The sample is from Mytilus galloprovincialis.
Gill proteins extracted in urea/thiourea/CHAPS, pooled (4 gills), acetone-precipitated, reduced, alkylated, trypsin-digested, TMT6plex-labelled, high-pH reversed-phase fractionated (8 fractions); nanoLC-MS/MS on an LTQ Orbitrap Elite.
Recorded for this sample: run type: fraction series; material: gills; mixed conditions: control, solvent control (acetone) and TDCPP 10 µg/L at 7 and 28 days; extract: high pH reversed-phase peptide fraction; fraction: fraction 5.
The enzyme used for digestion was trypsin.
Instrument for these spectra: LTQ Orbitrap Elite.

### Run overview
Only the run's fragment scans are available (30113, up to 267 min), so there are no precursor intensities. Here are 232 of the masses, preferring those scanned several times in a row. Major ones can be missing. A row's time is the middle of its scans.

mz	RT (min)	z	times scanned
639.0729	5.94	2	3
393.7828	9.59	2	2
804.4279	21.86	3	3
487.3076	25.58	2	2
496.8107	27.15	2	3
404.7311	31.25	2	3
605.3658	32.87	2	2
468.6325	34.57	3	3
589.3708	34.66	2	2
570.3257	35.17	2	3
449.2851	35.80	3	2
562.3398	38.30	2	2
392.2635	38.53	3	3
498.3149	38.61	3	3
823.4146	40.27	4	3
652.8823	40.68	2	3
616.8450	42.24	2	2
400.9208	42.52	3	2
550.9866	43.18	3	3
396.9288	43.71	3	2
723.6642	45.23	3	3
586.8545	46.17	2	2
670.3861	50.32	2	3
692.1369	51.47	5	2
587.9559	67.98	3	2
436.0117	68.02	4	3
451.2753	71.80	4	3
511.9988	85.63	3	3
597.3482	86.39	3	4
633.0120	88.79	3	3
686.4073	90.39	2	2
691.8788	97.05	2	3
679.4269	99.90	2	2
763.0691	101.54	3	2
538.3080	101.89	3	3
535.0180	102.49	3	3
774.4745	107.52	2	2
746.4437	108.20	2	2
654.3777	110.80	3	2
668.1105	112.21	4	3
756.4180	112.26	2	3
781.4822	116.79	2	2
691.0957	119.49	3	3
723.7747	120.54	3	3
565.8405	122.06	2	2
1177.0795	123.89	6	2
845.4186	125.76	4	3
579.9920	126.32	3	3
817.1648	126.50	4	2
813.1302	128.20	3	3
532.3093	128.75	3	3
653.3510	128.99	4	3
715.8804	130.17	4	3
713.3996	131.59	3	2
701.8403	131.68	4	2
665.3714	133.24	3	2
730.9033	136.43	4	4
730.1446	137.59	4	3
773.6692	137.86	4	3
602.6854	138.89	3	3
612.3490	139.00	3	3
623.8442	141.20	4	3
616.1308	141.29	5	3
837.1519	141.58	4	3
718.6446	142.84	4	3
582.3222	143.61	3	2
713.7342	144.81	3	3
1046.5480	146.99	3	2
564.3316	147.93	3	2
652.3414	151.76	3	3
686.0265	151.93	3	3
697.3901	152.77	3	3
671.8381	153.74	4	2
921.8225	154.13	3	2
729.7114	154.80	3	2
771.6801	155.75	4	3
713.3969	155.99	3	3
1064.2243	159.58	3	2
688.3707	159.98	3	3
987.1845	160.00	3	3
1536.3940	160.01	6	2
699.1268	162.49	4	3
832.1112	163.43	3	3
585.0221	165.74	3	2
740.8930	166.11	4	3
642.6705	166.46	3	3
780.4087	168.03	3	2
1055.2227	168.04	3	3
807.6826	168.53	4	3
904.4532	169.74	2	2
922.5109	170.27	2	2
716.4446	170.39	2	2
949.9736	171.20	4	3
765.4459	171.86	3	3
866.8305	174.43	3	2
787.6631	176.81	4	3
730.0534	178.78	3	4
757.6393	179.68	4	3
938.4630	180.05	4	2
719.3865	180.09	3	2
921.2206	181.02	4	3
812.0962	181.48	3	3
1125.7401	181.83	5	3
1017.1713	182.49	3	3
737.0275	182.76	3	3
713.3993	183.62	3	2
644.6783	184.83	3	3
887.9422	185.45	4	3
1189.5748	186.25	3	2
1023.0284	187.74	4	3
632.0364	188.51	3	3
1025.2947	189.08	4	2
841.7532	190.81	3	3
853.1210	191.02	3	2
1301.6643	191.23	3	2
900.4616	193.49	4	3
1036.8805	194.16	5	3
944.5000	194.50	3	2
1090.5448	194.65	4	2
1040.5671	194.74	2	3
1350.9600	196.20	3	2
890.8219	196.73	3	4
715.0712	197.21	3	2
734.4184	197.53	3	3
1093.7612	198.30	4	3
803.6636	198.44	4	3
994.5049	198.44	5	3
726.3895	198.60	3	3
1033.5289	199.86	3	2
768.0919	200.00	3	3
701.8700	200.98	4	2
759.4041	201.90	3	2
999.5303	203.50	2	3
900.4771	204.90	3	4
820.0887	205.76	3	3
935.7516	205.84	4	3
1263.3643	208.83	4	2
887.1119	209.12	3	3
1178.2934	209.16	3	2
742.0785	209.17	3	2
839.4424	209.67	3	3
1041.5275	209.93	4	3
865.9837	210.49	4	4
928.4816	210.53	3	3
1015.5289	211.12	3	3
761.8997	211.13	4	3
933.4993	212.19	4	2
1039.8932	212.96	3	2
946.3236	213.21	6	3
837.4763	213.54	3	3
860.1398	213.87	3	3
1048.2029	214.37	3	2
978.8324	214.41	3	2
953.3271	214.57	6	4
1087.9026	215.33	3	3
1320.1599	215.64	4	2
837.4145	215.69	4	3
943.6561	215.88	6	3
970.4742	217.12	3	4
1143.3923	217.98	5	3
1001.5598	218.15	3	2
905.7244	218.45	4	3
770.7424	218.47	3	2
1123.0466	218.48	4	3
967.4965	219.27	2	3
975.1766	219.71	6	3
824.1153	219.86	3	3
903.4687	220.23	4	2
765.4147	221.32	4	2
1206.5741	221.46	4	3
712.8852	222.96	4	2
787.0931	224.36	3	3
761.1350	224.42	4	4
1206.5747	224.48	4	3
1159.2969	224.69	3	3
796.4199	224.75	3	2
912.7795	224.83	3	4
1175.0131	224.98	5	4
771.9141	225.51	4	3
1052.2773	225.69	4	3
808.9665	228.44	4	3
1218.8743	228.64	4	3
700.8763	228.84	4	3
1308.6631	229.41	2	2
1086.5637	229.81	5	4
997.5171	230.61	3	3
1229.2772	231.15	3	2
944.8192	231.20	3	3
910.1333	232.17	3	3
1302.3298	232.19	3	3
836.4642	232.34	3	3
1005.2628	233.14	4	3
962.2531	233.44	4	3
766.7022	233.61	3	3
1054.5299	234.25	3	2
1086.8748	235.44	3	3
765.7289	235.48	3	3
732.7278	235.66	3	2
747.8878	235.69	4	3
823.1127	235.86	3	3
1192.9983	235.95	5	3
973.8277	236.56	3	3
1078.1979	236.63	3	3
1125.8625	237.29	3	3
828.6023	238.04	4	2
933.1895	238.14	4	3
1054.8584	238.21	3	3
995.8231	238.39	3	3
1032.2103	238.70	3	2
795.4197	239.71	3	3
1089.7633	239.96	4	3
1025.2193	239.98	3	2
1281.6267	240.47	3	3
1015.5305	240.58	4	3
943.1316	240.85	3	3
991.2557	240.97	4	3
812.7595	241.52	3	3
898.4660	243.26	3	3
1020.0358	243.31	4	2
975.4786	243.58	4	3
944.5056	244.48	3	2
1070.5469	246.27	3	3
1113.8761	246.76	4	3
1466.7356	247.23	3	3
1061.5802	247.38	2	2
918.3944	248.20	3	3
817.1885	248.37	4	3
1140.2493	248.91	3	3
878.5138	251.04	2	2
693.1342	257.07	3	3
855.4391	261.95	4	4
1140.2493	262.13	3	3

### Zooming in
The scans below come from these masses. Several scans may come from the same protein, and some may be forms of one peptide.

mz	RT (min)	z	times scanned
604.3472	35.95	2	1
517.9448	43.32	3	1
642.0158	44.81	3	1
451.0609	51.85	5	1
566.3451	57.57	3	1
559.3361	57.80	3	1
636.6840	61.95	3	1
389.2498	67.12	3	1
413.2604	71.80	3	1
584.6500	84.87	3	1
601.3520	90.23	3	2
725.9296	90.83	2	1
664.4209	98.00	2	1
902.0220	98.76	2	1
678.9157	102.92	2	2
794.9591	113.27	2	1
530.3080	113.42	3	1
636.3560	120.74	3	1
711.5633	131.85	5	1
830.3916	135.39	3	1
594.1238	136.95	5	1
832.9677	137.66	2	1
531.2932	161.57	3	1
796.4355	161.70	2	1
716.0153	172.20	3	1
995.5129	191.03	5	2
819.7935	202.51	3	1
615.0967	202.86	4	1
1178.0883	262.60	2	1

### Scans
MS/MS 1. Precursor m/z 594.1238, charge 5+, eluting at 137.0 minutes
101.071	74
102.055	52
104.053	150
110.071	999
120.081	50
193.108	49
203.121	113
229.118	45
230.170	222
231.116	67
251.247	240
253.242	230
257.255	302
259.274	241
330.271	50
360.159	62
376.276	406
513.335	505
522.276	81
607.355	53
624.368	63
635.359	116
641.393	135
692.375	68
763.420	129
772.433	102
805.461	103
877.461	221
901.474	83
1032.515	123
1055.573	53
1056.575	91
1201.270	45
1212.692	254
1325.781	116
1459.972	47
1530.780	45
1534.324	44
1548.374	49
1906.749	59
Annotation: y_1 +K[+229.1629] 376.276; y_2 +H 513.335; y_3 +Q 641.393; y_4 +M 772.433; y_5 +E 901.474; y_6 +M 1032.515; b_7 1212.692; b_8 +L 1325.781; y_3-NH3 624.368; int MV-CO 203.121; int ID 229.118; int MV 231.116; int MVE 360.159; imm. Q 101.071; imm. E 102.055; imm. M 104.053; imm. H 110.071; intact tag 230.170
Ranked matches: {"[+229.1629]-K[+229.1629]GNEPIDLHMVEIMEMQHK[+229.1629]": "highly likely, 90%"}
From: T-complex protein 1 subunit zeta (MGAL_10B007667, A0A8B6F9J1)

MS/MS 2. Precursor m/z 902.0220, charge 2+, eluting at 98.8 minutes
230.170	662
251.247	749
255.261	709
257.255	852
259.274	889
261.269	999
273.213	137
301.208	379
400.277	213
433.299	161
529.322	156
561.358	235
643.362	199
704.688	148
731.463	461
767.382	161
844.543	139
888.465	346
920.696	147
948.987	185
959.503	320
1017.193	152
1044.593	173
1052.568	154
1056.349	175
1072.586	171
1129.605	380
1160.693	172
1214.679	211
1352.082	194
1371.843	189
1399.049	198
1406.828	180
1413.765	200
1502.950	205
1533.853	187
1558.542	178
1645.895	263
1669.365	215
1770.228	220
Annotation: y_2 +GK[+229.1629] 433.299; y_3 +Q 561.358; y_5 +GI 731.463; y_6 +I 844.543; y_10 1160.693; b_1 +[+229.1629]-A 301.208; b_2 +V 400.277; b_3 +E 529.322; b_4 +N 643.362; b_7 +SGT 888.465; b_8 +A 959.503; b_9 +I 1072.586; b_10 +G 1129.605; a_1 273.213; a_9 1044.593; intact tag 230.170
Ranked matches: {"[+229.1629]-AVENSGTAIGIQGK[+229.1629]": "almost certain, 99%"}
From: Proteasome subunit alpha type (MGAL_10B021000, A0A8B6CYK1)

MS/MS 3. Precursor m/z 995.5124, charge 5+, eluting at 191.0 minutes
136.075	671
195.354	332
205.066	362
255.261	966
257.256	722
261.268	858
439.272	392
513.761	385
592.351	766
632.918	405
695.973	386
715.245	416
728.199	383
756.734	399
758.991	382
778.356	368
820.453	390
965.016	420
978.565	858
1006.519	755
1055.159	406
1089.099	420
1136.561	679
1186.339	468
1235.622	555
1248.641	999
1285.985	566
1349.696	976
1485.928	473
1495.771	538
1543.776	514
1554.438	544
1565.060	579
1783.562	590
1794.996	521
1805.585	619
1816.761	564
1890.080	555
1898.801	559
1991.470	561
Annotation: y_3 +SEK[+229.1629] 592.351; y_5 +DI 820.453; y_7 +DA 1006.519; y_9 +LE 1248.641; y_10 +T 1349.696; y_12 +GH 1543.776; b_4 978.565; imm. Y 136.075
Ranked matches: {"[+229.1629]-K[+229.1629]FEDPASGDVNYPAFVQC[+57.0215]VDK[+229.1629]EFVGHTLEDADISEK[+229.1629]": "about even, 60%", "none of these": "about even, 40%"}
From: Uncharacterized protein (MGAL_10B048345, A0A8B6EE40), if the peptide is right

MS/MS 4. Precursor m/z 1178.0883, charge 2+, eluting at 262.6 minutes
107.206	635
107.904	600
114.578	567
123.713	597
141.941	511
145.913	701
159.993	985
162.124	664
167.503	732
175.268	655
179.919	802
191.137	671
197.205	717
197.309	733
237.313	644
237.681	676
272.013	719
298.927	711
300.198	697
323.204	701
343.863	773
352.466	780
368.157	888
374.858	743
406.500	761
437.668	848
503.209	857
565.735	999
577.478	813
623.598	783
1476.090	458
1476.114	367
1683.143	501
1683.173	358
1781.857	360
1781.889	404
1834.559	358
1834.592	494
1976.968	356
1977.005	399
Annotation: none made
Ranked matches: no peptide assigned

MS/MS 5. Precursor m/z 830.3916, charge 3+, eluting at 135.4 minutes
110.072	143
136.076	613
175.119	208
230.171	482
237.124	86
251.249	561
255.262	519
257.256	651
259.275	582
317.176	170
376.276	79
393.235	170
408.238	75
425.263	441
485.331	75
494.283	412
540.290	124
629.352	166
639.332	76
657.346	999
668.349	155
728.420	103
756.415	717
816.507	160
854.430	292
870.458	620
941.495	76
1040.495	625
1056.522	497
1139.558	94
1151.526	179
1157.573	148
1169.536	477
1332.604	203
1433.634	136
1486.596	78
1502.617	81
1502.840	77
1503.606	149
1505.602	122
Annotation: y_1 +R 175.119; y_3 +HL 425.263; y_4 +D 540.290; y_5 +Q 668.349; y_6 +W 854.430; y_8 +GE 1040.495; y_9 +E 1169.536; y_10 +Y 1332.604; b_1 +[+229.1629]-Y 393.235; b_2 +T 494.283; b_3 +Y 657.346; b_4 +V 756.415; b_5 +N 870.458; b_6 +A 941.495; b_7 +D 1056.522; b_8 +T 1157.573; y_3-NH3 408.238; y_9-H2O 1151.526; b_3-H2O 639.332; b_8-H2O 1139.558; a_3 629.352; a_4 728.420; imm. H 110.072; imm. Y 136.076; intact tag 230.171
Ranked matches: {"[+229.1629]-YTYVNADTYEGEWQDHLR": "almost certain, 99%"}
From: Radial spoke head 1 homolog (MGAL_10B001811, A0A8B6D4J4)

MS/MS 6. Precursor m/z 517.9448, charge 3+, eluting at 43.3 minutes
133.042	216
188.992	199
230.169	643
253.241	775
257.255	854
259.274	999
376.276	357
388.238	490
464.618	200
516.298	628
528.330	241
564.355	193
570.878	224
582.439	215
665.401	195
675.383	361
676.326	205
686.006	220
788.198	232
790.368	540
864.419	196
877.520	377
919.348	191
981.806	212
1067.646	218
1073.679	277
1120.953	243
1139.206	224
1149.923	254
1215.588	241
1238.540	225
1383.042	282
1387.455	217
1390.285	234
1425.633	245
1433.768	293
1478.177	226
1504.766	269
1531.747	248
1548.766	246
Annotation: y_1 +K[+229.1629] 376.276; y_3 +ST 564.355; y_4 +T 665.401; b_2 +[+229.1629]-SA 388.238; b_3 +Q 516.298; b_4 +C[+57.0215] 676.326; b_5 +N 790.368; imm. C(cam) 133.042; intact tag 230.169
Ranked matches: {"[+229.1629]-SAQC[+57.0215]NPTSTK[+229.1629]": "almost certain, 99%"}
From: Uncharacterized protein (MGAL_10B014293, A0A8B6FVG8)

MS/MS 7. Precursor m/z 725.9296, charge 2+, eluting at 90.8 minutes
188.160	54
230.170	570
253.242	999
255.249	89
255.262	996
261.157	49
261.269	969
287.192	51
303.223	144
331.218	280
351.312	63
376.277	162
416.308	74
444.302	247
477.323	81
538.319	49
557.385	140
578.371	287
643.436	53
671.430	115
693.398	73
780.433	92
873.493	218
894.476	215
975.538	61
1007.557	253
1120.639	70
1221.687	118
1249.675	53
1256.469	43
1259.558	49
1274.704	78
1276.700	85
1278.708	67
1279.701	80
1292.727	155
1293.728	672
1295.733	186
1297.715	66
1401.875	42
Annotation: y_1 +K[+229.1629] 376.277; y_2 +T 477.323; y_3 +T 578.371; y_4 +D 693.398; y_5 +S 780.433; y_6 +N 894.476; y_7 +L 1007.557; y_8 +L 1120.639; b_1 +[+229.1629]-T 331.218; b_2 +L 444.302; b_3 +L 557.385; b_4 +N 671.430; b_6 +SD 873.493; a_1 303.223; a_2 416.308; a_4 643.436; intact tag 230.170
Ranked matches: {"[+229.1629]-TLLNSDTTK[+229.1629]": "almost certain, 99%"}
From: Carbonic anhydrase (MGAL_10B056344, A0A8B6EJ38)

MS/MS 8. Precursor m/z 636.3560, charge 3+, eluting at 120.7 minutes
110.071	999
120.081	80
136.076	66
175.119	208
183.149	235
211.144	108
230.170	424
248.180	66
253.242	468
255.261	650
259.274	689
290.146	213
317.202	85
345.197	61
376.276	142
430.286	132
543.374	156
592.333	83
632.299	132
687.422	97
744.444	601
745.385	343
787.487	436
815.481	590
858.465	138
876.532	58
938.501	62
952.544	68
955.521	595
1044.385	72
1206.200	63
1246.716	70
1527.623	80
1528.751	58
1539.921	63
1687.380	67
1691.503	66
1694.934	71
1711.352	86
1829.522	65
Annotation: y_1 +R 175.119; y_2 +D 290.146; y_5 +LND 632.299; y_6 +L 745.385; y_7 +I 858.465; y_8 +P 955.521; b_1 +[+229.1629]-S 317.202; b_2 +L 430.286; b_3 +L 543.374; b_5 +SG 687.422; b_6 +G 744.444; b_7 +A 815.481; b_8 +H 952.544; y_8-NH3 938.501; a_7 787.487; int PI-CO 183.149; int PI 211.144; imm. H 110.071; intact tag 230.170
Ranked matches: {"[+229.1629]-SLLSGGAHPILLNDDR": "almost certain, 99%"}
From: PFL domain-containing protein (MGAL_10B084225, A0A8B6H7L8)

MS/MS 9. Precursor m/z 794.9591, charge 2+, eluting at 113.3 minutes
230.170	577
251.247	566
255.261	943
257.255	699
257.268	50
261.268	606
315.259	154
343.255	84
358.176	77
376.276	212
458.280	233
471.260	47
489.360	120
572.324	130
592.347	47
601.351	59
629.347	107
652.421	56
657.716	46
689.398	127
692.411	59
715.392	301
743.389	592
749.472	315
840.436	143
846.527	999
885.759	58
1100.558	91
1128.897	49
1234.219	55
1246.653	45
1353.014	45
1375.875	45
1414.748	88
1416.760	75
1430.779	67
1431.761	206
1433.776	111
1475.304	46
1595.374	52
Annotation: y_1 +K[+229.1629] 376.276; y_2 +L 489.360; y_3 +Y 652.421; y_4 +P 749.472; y_5 +P 846.527; y_9 1246.653; b_1 +[+229.1629]-I 343.255; b_2 +D 458.280; b_3 +N 572.324; b_4 +G 629.347; b_5 +N 743.389; b_6 +P 840.436; b_8 +PY 1100.558; a_1 315.259; a_4 601.351; a_5 715.392; int PPY 358.176; int PPYL 471.260; intact tag 230.170
Ranked matches: {"[+229.1629]-IDNGNPPYLK[+229.1629]": "almost certain, 99%"}
From: Periplasmic divalent cation tolerance protein (MGAL_10B025491, A0A8B6HSX7)

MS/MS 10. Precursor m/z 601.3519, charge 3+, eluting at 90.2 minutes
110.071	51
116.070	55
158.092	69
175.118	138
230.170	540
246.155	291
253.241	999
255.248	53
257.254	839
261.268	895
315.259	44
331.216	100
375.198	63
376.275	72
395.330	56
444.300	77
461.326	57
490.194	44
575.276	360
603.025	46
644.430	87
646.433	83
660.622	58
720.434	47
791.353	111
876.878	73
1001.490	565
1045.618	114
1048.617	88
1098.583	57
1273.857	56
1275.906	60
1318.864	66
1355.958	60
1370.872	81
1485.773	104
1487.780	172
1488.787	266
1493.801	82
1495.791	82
Annotation: y_1 +R 175.118; y_2 +A 246.155; y_3 +E 375.198; y_5 +AE 575.276; y_7 +TD 791.353; y_9 +PL 1001.490; b_1 +[+229.1629]-T 331.216; b_2 +L 444.300; y_1-NH3 158.092; intact tag 230.170
Ranked matches: {"[+229.1629]-TLK[+229.1629]PLTDAEEAR": "almost certain, 99%"}
From: Uncharacterized protein (MGAL_10B048345, A0A8B6EE40)

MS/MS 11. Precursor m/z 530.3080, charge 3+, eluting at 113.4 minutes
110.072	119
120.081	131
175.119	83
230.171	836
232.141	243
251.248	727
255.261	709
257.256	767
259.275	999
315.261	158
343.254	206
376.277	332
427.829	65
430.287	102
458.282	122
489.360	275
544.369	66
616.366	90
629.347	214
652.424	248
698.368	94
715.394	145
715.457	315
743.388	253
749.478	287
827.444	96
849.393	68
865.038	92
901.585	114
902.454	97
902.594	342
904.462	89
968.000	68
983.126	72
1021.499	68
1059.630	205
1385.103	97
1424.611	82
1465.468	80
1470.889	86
Same neutral mass as scan 9, at another charge and at about the same time. Recurring here: scan 9's b_1, b_2, b_4, b_5, y_1, y_2, y_3 and y_4.
Annotation: y_1 +K[+229.1629] 376.277; y_2 +L 489.360; y_3 +Y 652.424; y_4 +P 749.478; b_1 +[+229.1629]-I 343.254; b_2 +D 458.282; b_4 +NG 629.347; b_5 +N 743.388; a_1 315.261; a_2 430.287; a_5 715.394; intact tag 230.171
Ranked matches: {"[+229.1629]-IDNGNPPYLK[+229.1629]": "almost certain, 99%"}
From: Periplasmic divalent cation tolerance protein (MGAL_10B025491, A0A8B6HSX7)

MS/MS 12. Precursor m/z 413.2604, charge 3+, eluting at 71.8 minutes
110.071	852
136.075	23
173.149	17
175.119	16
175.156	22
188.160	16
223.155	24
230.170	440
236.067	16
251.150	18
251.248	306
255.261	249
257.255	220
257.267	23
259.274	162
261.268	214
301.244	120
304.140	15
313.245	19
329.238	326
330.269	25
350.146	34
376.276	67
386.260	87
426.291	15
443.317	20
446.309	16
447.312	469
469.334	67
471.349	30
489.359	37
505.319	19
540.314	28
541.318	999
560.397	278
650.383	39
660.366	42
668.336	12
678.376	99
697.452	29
Annotation: y_2 +K[+229.1629]A 447.312; y_3 +L 560.397; y_4 +H 697.452; b_1 +[+229.1629]-V 329.238; b_2 +P 426.291; b_3 +D 541.318; b_4 +H 678.376; b_4-H2O 660.366; a_1 301.244; a_4 650.383; int HL-CO 223.155; int HL 251.150; int PDH 350.146; int LK[+229.1629] 471.349; imm. H 110.071; intact tag 230.170
Ranked matches: {"[+229.1629]-VPDHLK[+229.1629]A": "highly likely, 95%"}
From: Cytochrome c oxidase subunit 3 (COX3, A0A024D9Z8)

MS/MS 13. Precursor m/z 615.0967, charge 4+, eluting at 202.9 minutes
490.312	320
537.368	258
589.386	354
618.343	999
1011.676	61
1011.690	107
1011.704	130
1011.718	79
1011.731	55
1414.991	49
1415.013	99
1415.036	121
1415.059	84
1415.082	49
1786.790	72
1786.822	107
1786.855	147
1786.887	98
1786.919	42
Annotation: y_2 +NK[+229.1629] 490.312; y_3 +V 589.386; b_4 618.343
Ranked matches: {"[+229.1629]-SFPGPPDVSESEIALLVNK[+229.1629]": "about even, 60%", "none of these": "about even, 40%"}
From: Uncharacterized protein (MGAL_10B048345, A0A8B6EE40), if the peptide is right

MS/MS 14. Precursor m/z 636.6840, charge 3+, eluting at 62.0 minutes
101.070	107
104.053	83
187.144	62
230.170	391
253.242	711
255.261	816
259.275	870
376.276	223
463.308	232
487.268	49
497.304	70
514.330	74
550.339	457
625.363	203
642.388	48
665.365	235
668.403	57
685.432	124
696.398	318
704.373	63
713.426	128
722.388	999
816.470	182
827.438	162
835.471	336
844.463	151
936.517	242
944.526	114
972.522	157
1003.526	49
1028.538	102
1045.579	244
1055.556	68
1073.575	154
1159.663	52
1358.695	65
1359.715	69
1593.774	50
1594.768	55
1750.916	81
Annotation: y_1 +K[+229.1629] 376.276; y_2 +S 463.308; y_3 +S 550.339; y_4 +D 665.365; y_5 +G 722.388; y_6 +L 835.471; y_7 +T 936.517; b_2 +[+229.1629]-RQ 514.330; b_3 +Q 642.388; b_4 +A 713.426; b_5 +M 844.463; b_6 +Q 972.522; b_7 +T 1073.575; b_10 +LGD 1358.695; y_5-H2O 704.373; b_2-NH3 497.304; b_3-NH3 625.363; b_4-NH3 696.398; b_5-NH3 827.438; b_7-H2O 1055.556; a_4 685.432; a_5 816.470; a_6 944.526; a_7 1045.579; imm. Q 101.070; imm. M 104.053; intact tag 230.170
Ranked matches: {"[+229.1629]-RQQAMQTLGDSSK[+229.1629]": "almost certain, 99%"}
From: Uncharacterized protein (MGAL_10B036217, A0A8B6EYQ6)

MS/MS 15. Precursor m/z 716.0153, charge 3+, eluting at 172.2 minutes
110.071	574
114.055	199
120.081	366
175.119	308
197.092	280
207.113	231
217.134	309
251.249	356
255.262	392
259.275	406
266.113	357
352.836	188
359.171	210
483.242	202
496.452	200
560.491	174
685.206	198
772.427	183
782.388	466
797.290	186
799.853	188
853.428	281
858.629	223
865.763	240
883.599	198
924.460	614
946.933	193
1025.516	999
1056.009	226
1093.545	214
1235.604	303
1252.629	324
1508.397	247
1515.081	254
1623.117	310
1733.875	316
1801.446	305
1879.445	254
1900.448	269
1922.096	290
Annotation: y_1 +R 175.119; y_4 +GNH 483.242; y_7 +GEL 782.388; y_8 +A 853.428; y_9 +A 924.460; y_10 +T 1025.516; y_12 +NL 1252.629; b_1 +[+42.0106]-A 114.055; y_12-NH3 1235.604; b_2-H2O 197.092; int NPF 359.171; imm. H 110.071; imm. F 120.081
Ranked matches: {"[+42.0106]-ATSFSNPFNLTAAGELGNHR": "highly likely, 90%"}
From: Cilia- and flagella-associated protein 77 (MGAL_10B044027, A0A8B6F8W6)

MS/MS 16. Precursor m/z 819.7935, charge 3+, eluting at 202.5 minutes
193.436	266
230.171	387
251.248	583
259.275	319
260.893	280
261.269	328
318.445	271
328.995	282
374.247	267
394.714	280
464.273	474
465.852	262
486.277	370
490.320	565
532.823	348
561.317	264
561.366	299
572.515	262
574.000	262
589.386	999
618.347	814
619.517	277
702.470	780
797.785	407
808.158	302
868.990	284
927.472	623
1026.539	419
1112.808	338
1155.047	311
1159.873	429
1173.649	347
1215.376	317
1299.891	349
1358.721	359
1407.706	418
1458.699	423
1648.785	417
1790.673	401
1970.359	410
Annotation: y_2 +NK[+229.1629] 490.320; y_3 +V 589.386; y_4 +L 702.470; b_2 +[+229.1629]-SF 464.273; b_3 +P 561.317; b_4 +G 618.347; b_7 +PPD 927.472; b_8 +V 1026.539; b_12 1458.699; intact tag 230.171
Ranked matches: {"[+229.1629]-SFPGPPDVSESEIALLVNK[+229.1629]": "almost certain, 99%"}
From: Uncharacterized protein (MGAL_10B048345, A0A8B6EE40)

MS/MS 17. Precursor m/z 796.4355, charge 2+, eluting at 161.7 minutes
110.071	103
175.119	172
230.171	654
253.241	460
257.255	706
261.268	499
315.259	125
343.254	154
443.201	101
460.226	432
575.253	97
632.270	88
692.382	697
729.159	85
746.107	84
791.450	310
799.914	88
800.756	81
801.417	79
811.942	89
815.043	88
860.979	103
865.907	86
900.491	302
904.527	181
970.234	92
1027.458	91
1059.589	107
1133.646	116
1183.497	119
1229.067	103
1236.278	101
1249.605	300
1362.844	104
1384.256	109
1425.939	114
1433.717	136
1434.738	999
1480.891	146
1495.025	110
Annotation: y_1 +R 175.119; y_4 +NGN 460.226; y_5 +D 575.253; y_7 +LI 801.417; y_8 +V 900.491; b_1 +[+229.1629]-L 343.254; b_4 +FSD 692.382; b_5 +V 791.450; b_6 +L 904.527; y_4-NH3 443.201; a_1 315.259; intact tag 230.171
Ranked matches: {"[+229.1629]-LFSDVLIDNGNR": "almost certain, 99%"}
From: protein-glutamine gamma-glutamyltransferase (AM593_04064, A0A3L5TTZ8)

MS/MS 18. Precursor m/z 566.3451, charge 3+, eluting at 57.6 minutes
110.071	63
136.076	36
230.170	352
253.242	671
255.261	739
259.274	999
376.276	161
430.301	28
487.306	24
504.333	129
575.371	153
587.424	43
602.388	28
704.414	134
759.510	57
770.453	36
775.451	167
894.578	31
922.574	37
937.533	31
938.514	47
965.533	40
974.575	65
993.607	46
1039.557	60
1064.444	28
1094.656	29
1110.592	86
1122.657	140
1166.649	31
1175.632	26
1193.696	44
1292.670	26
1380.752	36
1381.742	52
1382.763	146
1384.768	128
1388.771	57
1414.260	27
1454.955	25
Annotation: y_1 +K[+229.1629] 376.276; y_2 +Q 504.333; y_3 +A 575.371; y_4 +E 704.414; y_5 +A 775.451; y_6 +Y 938.514; y_7 +T 1039.557; y_8 +A 1110.592; b_1 +[+229.1629]-K[+229.1629] 587.424; b_3 +AT 759.510; b_4 +Y 922.574; b_5 +A 993.607; b_6 +E 1122.657; b_7 +A 1193.696; y_2-NH3 487.306; a_4 894.578; a_6 1094.656; imm. Y 136.076; intact tag 230.170
Ranked matches: {"[+229.1629]-K[+229.1629]ATYAEAQK[+229.1629]": "almost certain, 99%"}
From: C-type lectin domain-containing protein (AM593_10450, A0A3L5TS86)

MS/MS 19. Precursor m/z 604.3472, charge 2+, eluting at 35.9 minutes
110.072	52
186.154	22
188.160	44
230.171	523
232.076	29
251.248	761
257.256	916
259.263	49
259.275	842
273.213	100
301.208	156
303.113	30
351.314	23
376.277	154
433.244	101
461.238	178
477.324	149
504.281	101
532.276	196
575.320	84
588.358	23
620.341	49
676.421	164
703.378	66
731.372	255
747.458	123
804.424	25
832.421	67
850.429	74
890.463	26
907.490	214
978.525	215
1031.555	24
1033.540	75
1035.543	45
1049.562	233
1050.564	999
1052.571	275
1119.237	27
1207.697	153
Annotation: y_1 +K[+229.1629] 376.277; y_2 +T 477.324; y_4 +AQ 676.421; y_5 +A 747.458; y_6 +C[+57.0215] 907.490; b_1 +[+229.1629]-A 301.208; b_2 +C[+57.0215] 461.238; b_3 +A 532.276; b_5 +AQ 731.372; b_6 +T 832.421; y_3-NH3 588.358; y_6-NH3 890.463; a_1 273.213; a_2 433.244; a_3 504.281; a_5 703.378; a_6 804.424; prec 1207.697; int C[+57.0215]AA 303.113; intact tag 230.171
Ranked matches: {"[+229.1629]-AC[+57.0215]AAQTK[+229.1629]": "almost certain, 99%"}
From: 26S proteasome regulatory subunit T5 (MGAL_10B045249, A0A8B6BI87)

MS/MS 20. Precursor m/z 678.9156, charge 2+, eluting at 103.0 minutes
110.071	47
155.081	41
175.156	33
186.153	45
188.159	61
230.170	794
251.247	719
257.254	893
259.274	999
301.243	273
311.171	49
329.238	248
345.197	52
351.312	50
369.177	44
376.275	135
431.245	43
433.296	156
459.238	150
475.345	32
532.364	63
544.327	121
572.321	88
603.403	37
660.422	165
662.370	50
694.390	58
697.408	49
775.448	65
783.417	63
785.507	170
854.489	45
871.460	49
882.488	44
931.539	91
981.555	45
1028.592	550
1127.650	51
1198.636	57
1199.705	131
Annotation: y_1 +K[+229.1629] 376.275; y_2 +G 433.296; y_3 +V 532.364; y_4 +A 603.403; y_5 +G 660.422; y_6 +D 775.448; y_8 +GV 931.539; y_9 +P 1028.592; b_1 +[+229.1629]-V 329.238; b_5 697.408; b_9 981.555; a_1 301.243; int PGVD 369.177; intact tag 230.170
Ranked matches: {"[+229.1629]-VPGVDGAVGK[+229.1629]": "almost certain, 99%"}
From: Uncharacterized protein (MGAL_10B017092, A0A8B6GPT4)

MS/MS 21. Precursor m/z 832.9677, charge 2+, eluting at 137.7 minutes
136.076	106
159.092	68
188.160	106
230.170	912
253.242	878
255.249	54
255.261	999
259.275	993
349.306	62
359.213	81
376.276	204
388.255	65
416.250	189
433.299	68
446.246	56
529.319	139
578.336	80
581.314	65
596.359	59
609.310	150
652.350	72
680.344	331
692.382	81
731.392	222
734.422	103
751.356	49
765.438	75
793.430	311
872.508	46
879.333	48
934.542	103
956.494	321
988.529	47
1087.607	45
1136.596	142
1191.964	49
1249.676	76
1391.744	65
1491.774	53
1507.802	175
Annotation: y_1 +K[+229.1629] 376.276; y_3 +SD 578.336; y_5 +GV 734.422; y_7 +TV 934.542; y_9 +SD 1136.596; y_10 +I 1249.676; b_1 +[+229.1629]-W 416.250; b_4 +ISD 731.392; b_7 +TVG 988.529; b_8 +V 1087.607; a_1 388.255; imm. W 159.092; intact tag 230.170
Ranked matches: {"[+229.1629]-WISDTVGVSDK[+229.1629]": "almost certain, 99%"}
From: Periplasmic divalent cation tolerance protein (MGAL_10B025491, A0A8B6HSX7)

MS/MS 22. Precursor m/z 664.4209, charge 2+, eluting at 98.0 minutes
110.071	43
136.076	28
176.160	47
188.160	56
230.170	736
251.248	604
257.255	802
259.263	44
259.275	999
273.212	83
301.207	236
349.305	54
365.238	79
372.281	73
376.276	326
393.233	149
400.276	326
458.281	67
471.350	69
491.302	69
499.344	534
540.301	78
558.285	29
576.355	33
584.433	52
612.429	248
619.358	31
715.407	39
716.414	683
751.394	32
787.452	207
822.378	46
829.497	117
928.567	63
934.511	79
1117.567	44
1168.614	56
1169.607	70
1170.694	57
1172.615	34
Annotation: y_1 +K[+229.1629] 376.276; y_2 +D 491.302; y_3 +Q 619.358; y_4 +P 716.414; y_5 +I 829.497; y_6 +V 928.567; b_1 +[+229.1629]-A 301.207; b_2 +V 400.276; b_3 +V 499.344; b_4 +I 612.429; a_1 273.212; a_2 372.281; a_3 471.350; a_4 584.433; intact tag 230.170
Ranked matches: {"[+229.1629]-AVVIPQDK[+229.1629]": "almost certain, 99%"}
From: Polypeptide N-acetylgalactosaminyltransferase (MGAL_10B040723, A0A8B6DIB2)

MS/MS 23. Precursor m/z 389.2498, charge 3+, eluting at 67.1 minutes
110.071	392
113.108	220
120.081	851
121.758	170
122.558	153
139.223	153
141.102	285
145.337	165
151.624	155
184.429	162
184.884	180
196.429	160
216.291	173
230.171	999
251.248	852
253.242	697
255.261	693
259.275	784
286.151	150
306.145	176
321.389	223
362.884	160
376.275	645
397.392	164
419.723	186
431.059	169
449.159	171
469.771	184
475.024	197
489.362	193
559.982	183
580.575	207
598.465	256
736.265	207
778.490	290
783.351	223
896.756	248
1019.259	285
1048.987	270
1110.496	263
Annotation: none made
Ranked matches: no reliable match

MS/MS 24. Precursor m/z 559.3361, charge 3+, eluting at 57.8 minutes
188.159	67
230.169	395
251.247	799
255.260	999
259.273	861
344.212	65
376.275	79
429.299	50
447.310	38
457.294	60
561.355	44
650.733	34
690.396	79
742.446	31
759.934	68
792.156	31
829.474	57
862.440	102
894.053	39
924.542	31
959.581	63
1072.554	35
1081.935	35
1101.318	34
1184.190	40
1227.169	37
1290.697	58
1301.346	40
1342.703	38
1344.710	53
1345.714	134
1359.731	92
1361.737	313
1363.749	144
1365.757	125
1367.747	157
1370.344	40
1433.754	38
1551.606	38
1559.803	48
Annotation: y_1 +K[+229.1629] 376.275; y_2 +A 447.310; y_3 +N 561.355; y_4 +E 690.396; y_6 +GD 862.440; b_1 +[+229.1629]-N 344.212; b_2 +L 457.294; a_2 429.299; intact tag 230.169
Ranked matches: {"[+229.1629]-NLK[+229.1629]GDENAK[+229.1629]": "highly likely, 90%"}
From: Uncharacterized protein (MGAL_10B003754, A0A8B6D6S3)

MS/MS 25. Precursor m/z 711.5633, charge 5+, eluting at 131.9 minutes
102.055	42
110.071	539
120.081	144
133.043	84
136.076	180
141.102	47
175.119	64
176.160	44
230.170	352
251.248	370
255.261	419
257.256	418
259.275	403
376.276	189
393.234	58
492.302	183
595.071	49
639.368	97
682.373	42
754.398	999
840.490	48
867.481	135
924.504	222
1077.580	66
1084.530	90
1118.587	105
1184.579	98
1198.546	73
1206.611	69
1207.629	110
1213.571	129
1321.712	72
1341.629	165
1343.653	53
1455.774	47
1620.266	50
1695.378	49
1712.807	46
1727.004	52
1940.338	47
Annotation: y_1 +K[+229.1629] 376.276; y_7²⁺ 682.373; y_10 +IHI 1727.004; b_1 +[+229.1629]-Y 393.234; b_2 +V 492.302; b_3 +F 639.368; b_4 +D 754.398; b_5 +I 867.481; b_6 +G 924.504; b_7 +C[+57.0215] 1084.530; b_8 +E 1213.571; b_9 +Q 1341.629; imm. E 102.055; imm. H 110.071; imm. F 120.081; imm. C(cam) 133.043; imm. Y 136.076; intact tag 230.170
Ranked matches: {"[+229.1629]-YVFDIGC[+57.0215]EQHGEYIHIEQEK[+229.1629]EDK[+229.1629]": "almost certain, 99%"}
From: Radial spoke head 1 homolog (MGAL_10B001811, A0A8B6D4J4)

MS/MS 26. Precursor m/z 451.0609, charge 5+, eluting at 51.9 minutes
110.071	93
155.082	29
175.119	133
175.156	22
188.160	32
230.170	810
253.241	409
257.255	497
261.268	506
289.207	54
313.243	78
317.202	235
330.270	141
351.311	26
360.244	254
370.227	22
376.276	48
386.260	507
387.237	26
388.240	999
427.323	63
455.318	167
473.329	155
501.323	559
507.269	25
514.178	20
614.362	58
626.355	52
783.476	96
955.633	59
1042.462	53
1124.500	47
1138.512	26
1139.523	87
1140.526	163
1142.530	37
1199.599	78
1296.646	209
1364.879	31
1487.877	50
Annotation: y_1 +R 175.119; y_4 +HK[+229.1629]N 783.476; y_6²⁺ +DD 507.269; y_8 +GE 1199.599; y_9 +P 1296.646; b_1 +[+229.1629]-S 317.202; b_2 +A 388.240; b_3 +I 501.323; b_5 +PK[+229.1629] 955.633; b_2-H2O 370.227; a_1 289.207; a_2 360.244; a_3 473.329; int PG 155.082; int PK[+229.1629]-CO 427.323; int PK[+229.1629] 455.318; int PGEDD 514.178; imm. H 110.071; intact tag 230.170
Ranked matches: {"[+229.1629]-SAIPK[+229.1629]PGEDDHK[+229.1629]NR": "almost certain, 99%"}
From: Reticulocalbin-3 (MGAL_10B092212B, A0A8B6GTM1)

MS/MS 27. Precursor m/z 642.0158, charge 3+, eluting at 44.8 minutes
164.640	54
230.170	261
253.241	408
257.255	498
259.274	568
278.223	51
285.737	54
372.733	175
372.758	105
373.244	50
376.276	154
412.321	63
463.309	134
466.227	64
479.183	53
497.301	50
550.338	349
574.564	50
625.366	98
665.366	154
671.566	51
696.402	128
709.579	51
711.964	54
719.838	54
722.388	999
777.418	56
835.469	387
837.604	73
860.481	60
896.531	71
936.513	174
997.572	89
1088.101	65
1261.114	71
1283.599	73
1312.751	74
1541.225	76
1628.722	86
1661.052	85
Against scan 14, the neutral mass is about 16.00 Da heavier. Recurring here: scan 14's y_1, y_2, y_3, y_4, y_5, y_6 and y_7.
Annotation: y_1 +K[+229.1629] 376.276; y_2 +S 463.309; y_3 +S 550.338; y_4 +D 665.366; y_5 +G 722.388; y_6 +L 835.469; y_7 +T 936.513; b_2-NH3 497.301; b_3-NH3 625.366; b_4-NH3 696.402; intact tag 230.170
Ranked matches: {"[+229.1629]-RQQAM[+15.9949]QTLGDSSK[+229.1629]": "almost certain, 99%"}
From: Uncharacterized protein (MGAL_10B036217, A0A8B6EYQ6)

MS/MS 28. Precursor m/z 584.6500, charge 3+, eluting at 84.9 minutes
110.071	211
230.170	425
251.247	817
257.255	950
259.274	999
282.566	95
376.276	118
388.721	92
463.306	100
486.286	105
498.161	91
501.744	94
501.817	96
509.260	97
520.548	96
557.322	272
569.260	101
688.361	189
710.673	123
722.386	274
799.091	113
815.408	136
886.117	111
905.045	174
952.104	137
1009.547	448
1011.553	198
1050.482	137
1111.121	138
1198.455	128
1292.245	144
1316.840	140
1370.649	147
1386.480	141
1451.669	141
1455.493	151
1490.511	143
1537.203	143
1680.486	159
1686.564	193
Compared with scan 14, this peptide measures about 156.10 Da lighter. The peaks in common include that scan's y_1, y_2 and y_5. Moved by the same mass: scan 14's b_3 to 486.286 (b_2 here), b_4 to 557.322 (b_3 here), b_5 to 688.361 (b_4 here).
Annotation: y_1 +K[+229.1629] 376.276; y_2 +S 463.306; y_5 +GDS 722.386; b_2 +[+229.1629]-QQ 486.286; b_3 +A 557.322; b_4 +M 688.361; intact tag 230.170
Ranked matches: {"[+229.1629]-QQAMQTLGDSSK[+229.1629]": "highly likely, 90%"}
From: Uncharacterized protein (MGAL_10B036217, A0A8B6EYQ6)

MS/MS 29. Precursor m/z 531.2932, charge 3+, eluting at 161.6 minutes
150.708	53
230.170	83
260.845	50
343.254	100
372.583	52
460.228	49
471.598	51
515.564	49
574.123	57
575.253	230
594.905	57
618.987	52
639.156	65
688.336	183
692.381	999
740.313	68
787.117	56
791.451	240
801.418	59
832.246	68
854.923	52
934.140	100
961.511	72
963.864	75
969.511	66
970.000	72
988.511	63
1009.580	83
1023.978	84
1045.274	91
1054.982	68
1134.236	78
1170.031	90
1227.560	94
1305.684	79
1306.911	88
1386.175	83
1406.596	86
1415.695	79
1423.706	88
The same neutral mass as scan 17, at another charge and at about the same time. The peaks in common include scan 17's b_1, b_4, b_5, y_4, y_5 and y_7.
Annotation: y_4 460.228; y_5 +D 575.253; y_6 +I 688.336; y_7 +L 801.418; b_1 +[+229.1629]-L 343.254; b_4 +FSD 692.381; b_5 +V 791.451; intact tag 230.170
Ranked matches: {"[+229.1629]-LFSDVLIDNGNR": "almost certain, 99%"}
From: protein-glutamine gamma-glutamyltransferase (AM593_04064, A0A3L5TTZ8)

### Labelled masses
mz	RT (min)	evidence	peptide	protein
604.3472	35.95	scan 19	[+229.1629]-AC[+57.0215]AAQTK[+229.1629]	26S proteasome regulatory subunit T5 (A0A8B6BI87)
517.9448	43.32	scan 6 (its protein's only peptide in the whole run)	[+229.1629]-SAQC[+57.0215]NPTSTK[+229.1629]	Uncharacterized protein (A0A8B6FVG8) (rests on one peptide)
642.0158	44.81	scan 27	[+229.1629]-RQQAM[+15.9949]QTLGDSSK[+229.1629]	Uncharacterized protein (A0A8B6EYQ6)
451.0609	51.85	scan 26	[+229.1629]-SAIPK[+229.1629]PGEDDHK[+229.1629]NR	Reticulocalbin-3 (A0A8B6GTM1)
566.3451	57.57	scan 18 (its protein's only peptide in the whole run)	[+229.1629]-K[+229.1629]ATYAEAQK[+229.1629]	C-type lectin domain-containing protein (A0A3L5TS86) (rests on one peptide)
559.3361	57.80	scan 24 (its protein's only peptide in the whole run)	[+229.1629]-NLK[+229.1629]GDENAK[+229.1629]	Uncharacterized protein (A0A8B6D6S3) (rests on one peptide)
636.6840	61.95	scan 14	[+229.1629]-RQQAMQTLGDSSK[+229.1629]	Uncharacterized protein (A0A8B6EYQ6)
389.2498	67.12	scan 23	unlabelled	-
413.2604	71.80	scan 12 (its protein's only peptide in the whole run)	[+229.1629]-VPDHLK[+229.1629]A	COX3 (rests on one peptide)
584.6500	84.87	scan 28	[+229.1629]-QQAMQTLGDSSK[+229.1629]	Uncharacterized protein (A0A8B6EYQ6)
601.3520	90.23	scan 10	[+229.1629]-TLK[+229.1629]PLTDAEEAR	Uncharacterized protein (A0A8B6EE40)
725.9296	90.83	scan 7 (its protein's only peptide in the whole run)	[+229.1629]-TLLNSDTTK[+229.1629]	Carbonic anhydrase (A0A8B6EJ38) (rests on one peptide)
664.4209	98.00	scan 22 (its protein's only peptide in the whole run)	[+229.1629]-AVVIPQDK[+229.1629]	Polypeptide N-acetylgalactosaminyltransferase (A0A8B6DIB2) (rests on one peptide)
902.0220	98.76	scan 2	[+229.1629]-AVENSGTAIGIQGK[+229.1629]	Proteasome subunit alpha type (A0A8B6CYK1)
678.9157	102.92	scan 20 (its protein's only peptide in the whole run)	[+229.1629]-VPGVDGAVGK[+229.1629]	Uncharacterized protein (A0A8B6GPT4) (rests on one peptide)
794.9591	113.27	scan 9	[+229.1629]-IDNGNPPYLK[+229.1629]	Periplasmic divalent cation tolerance protein (A0A8B6HSX7)
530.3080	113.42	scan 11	[+229.1629]-IDNGNPPYLK[+229.1629]	Periplasmic divalent cation tolerance protein (A0A8B6HSX7)
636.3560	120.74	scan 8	[+229.1629]-SLLSGGAHPILLNDDR	PFL domain-containing protein (A0A8B6H7L8)
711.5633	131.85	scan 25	[+229.1629]-YVFDIGC[+57.0215]EQHGEYIHIEQEK[+229.1629]EDK[+229.1629]	Radial spoke head 1 homolog (A0A8B6D4J4)
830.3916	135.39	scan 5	[+229.1629]-YTYVNADTYEGEWQDHLR	Radial spoke head 1 homolog (A0A8B6D4J4)
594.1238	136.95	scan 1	[+229.1629]-K[+229.1629]GNEPIDLHMVEIMEMQHK[+229.1629]	T-complex protein 1 subunit zeta (A0A8B6F9J1)
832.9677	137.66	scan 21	[+229.1629]-WISDTVGVSDK[+229.1629]	Periplasmic divalent cation tolerance protein (A0A8B6HSX7)
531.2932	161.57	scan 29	[+229.1629]-LFSDVLIDNGNR	protein-glutamine gamma-glutamyltransferase (A0A3L5TTZ8)
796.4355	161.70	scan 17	[+229.1629]-LFSDVLIDNGNR	protein-glutamine gamma-glutamyltransferase (A0A3L5TTZ8)
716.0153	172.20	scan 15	[+42.0106]-ATSFSNPFNLTAAGELGNHR	Cilia- and flagella-associated protein 77 (A0A8B6F8W6)
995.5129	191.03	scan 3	[+229.1629]-K[+229.1629]FEDPASGDVNYPAFVQC[+57.0215]VDK[+229.1629]EFVGHTLEDADISEK[+229.1629] (uncertain)	Uncharacterized protein (A0A8B6EE40), if the peptide is right
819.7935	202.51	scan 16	[+229.1629]-SFPGPPDVSESEIALLVNK[+229.1629]	Uncharacterized protein (A0A8B6EE40)
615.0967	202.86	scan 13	[+229.1629]-SFPGPPDVSESEIALLVNK[+229.1629] (uncertain)	Uncharacterized protein (A0A8B6EE40), if the peptide is right
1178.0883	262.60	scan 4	unlabelled	-

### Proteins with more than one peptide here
- Scans 5 and 25: 2 peptides of Radial spoke head 1 homolog (MGAL_10B001811, A0A8B6D4J4). These scans cover residues 105-122 and 174-196 of its 307 residues.
- Scans 9, 11 and 21: 2 peptides of Periplasmic divalent cation tolerance protein (MGAL_10B025491, A0A8B6HSX7). These scans cover residues 123-143 of its 149 residues.
- Scans 10 and 16: 2 peptides of Uncharacterized protein (MGAL_10B048345, A0A8B6EE40). These scans cover residues 362-380 and 541-552 of its 1121 residues. Scans 3 and 13 may belong here too.
- Scans 14, 27 and 28: 2 peptides of Uncharacterized protein (MGAL_10B036217, A0A8B6EYQ6). These scans cover residues 30-42 of its 136 residues.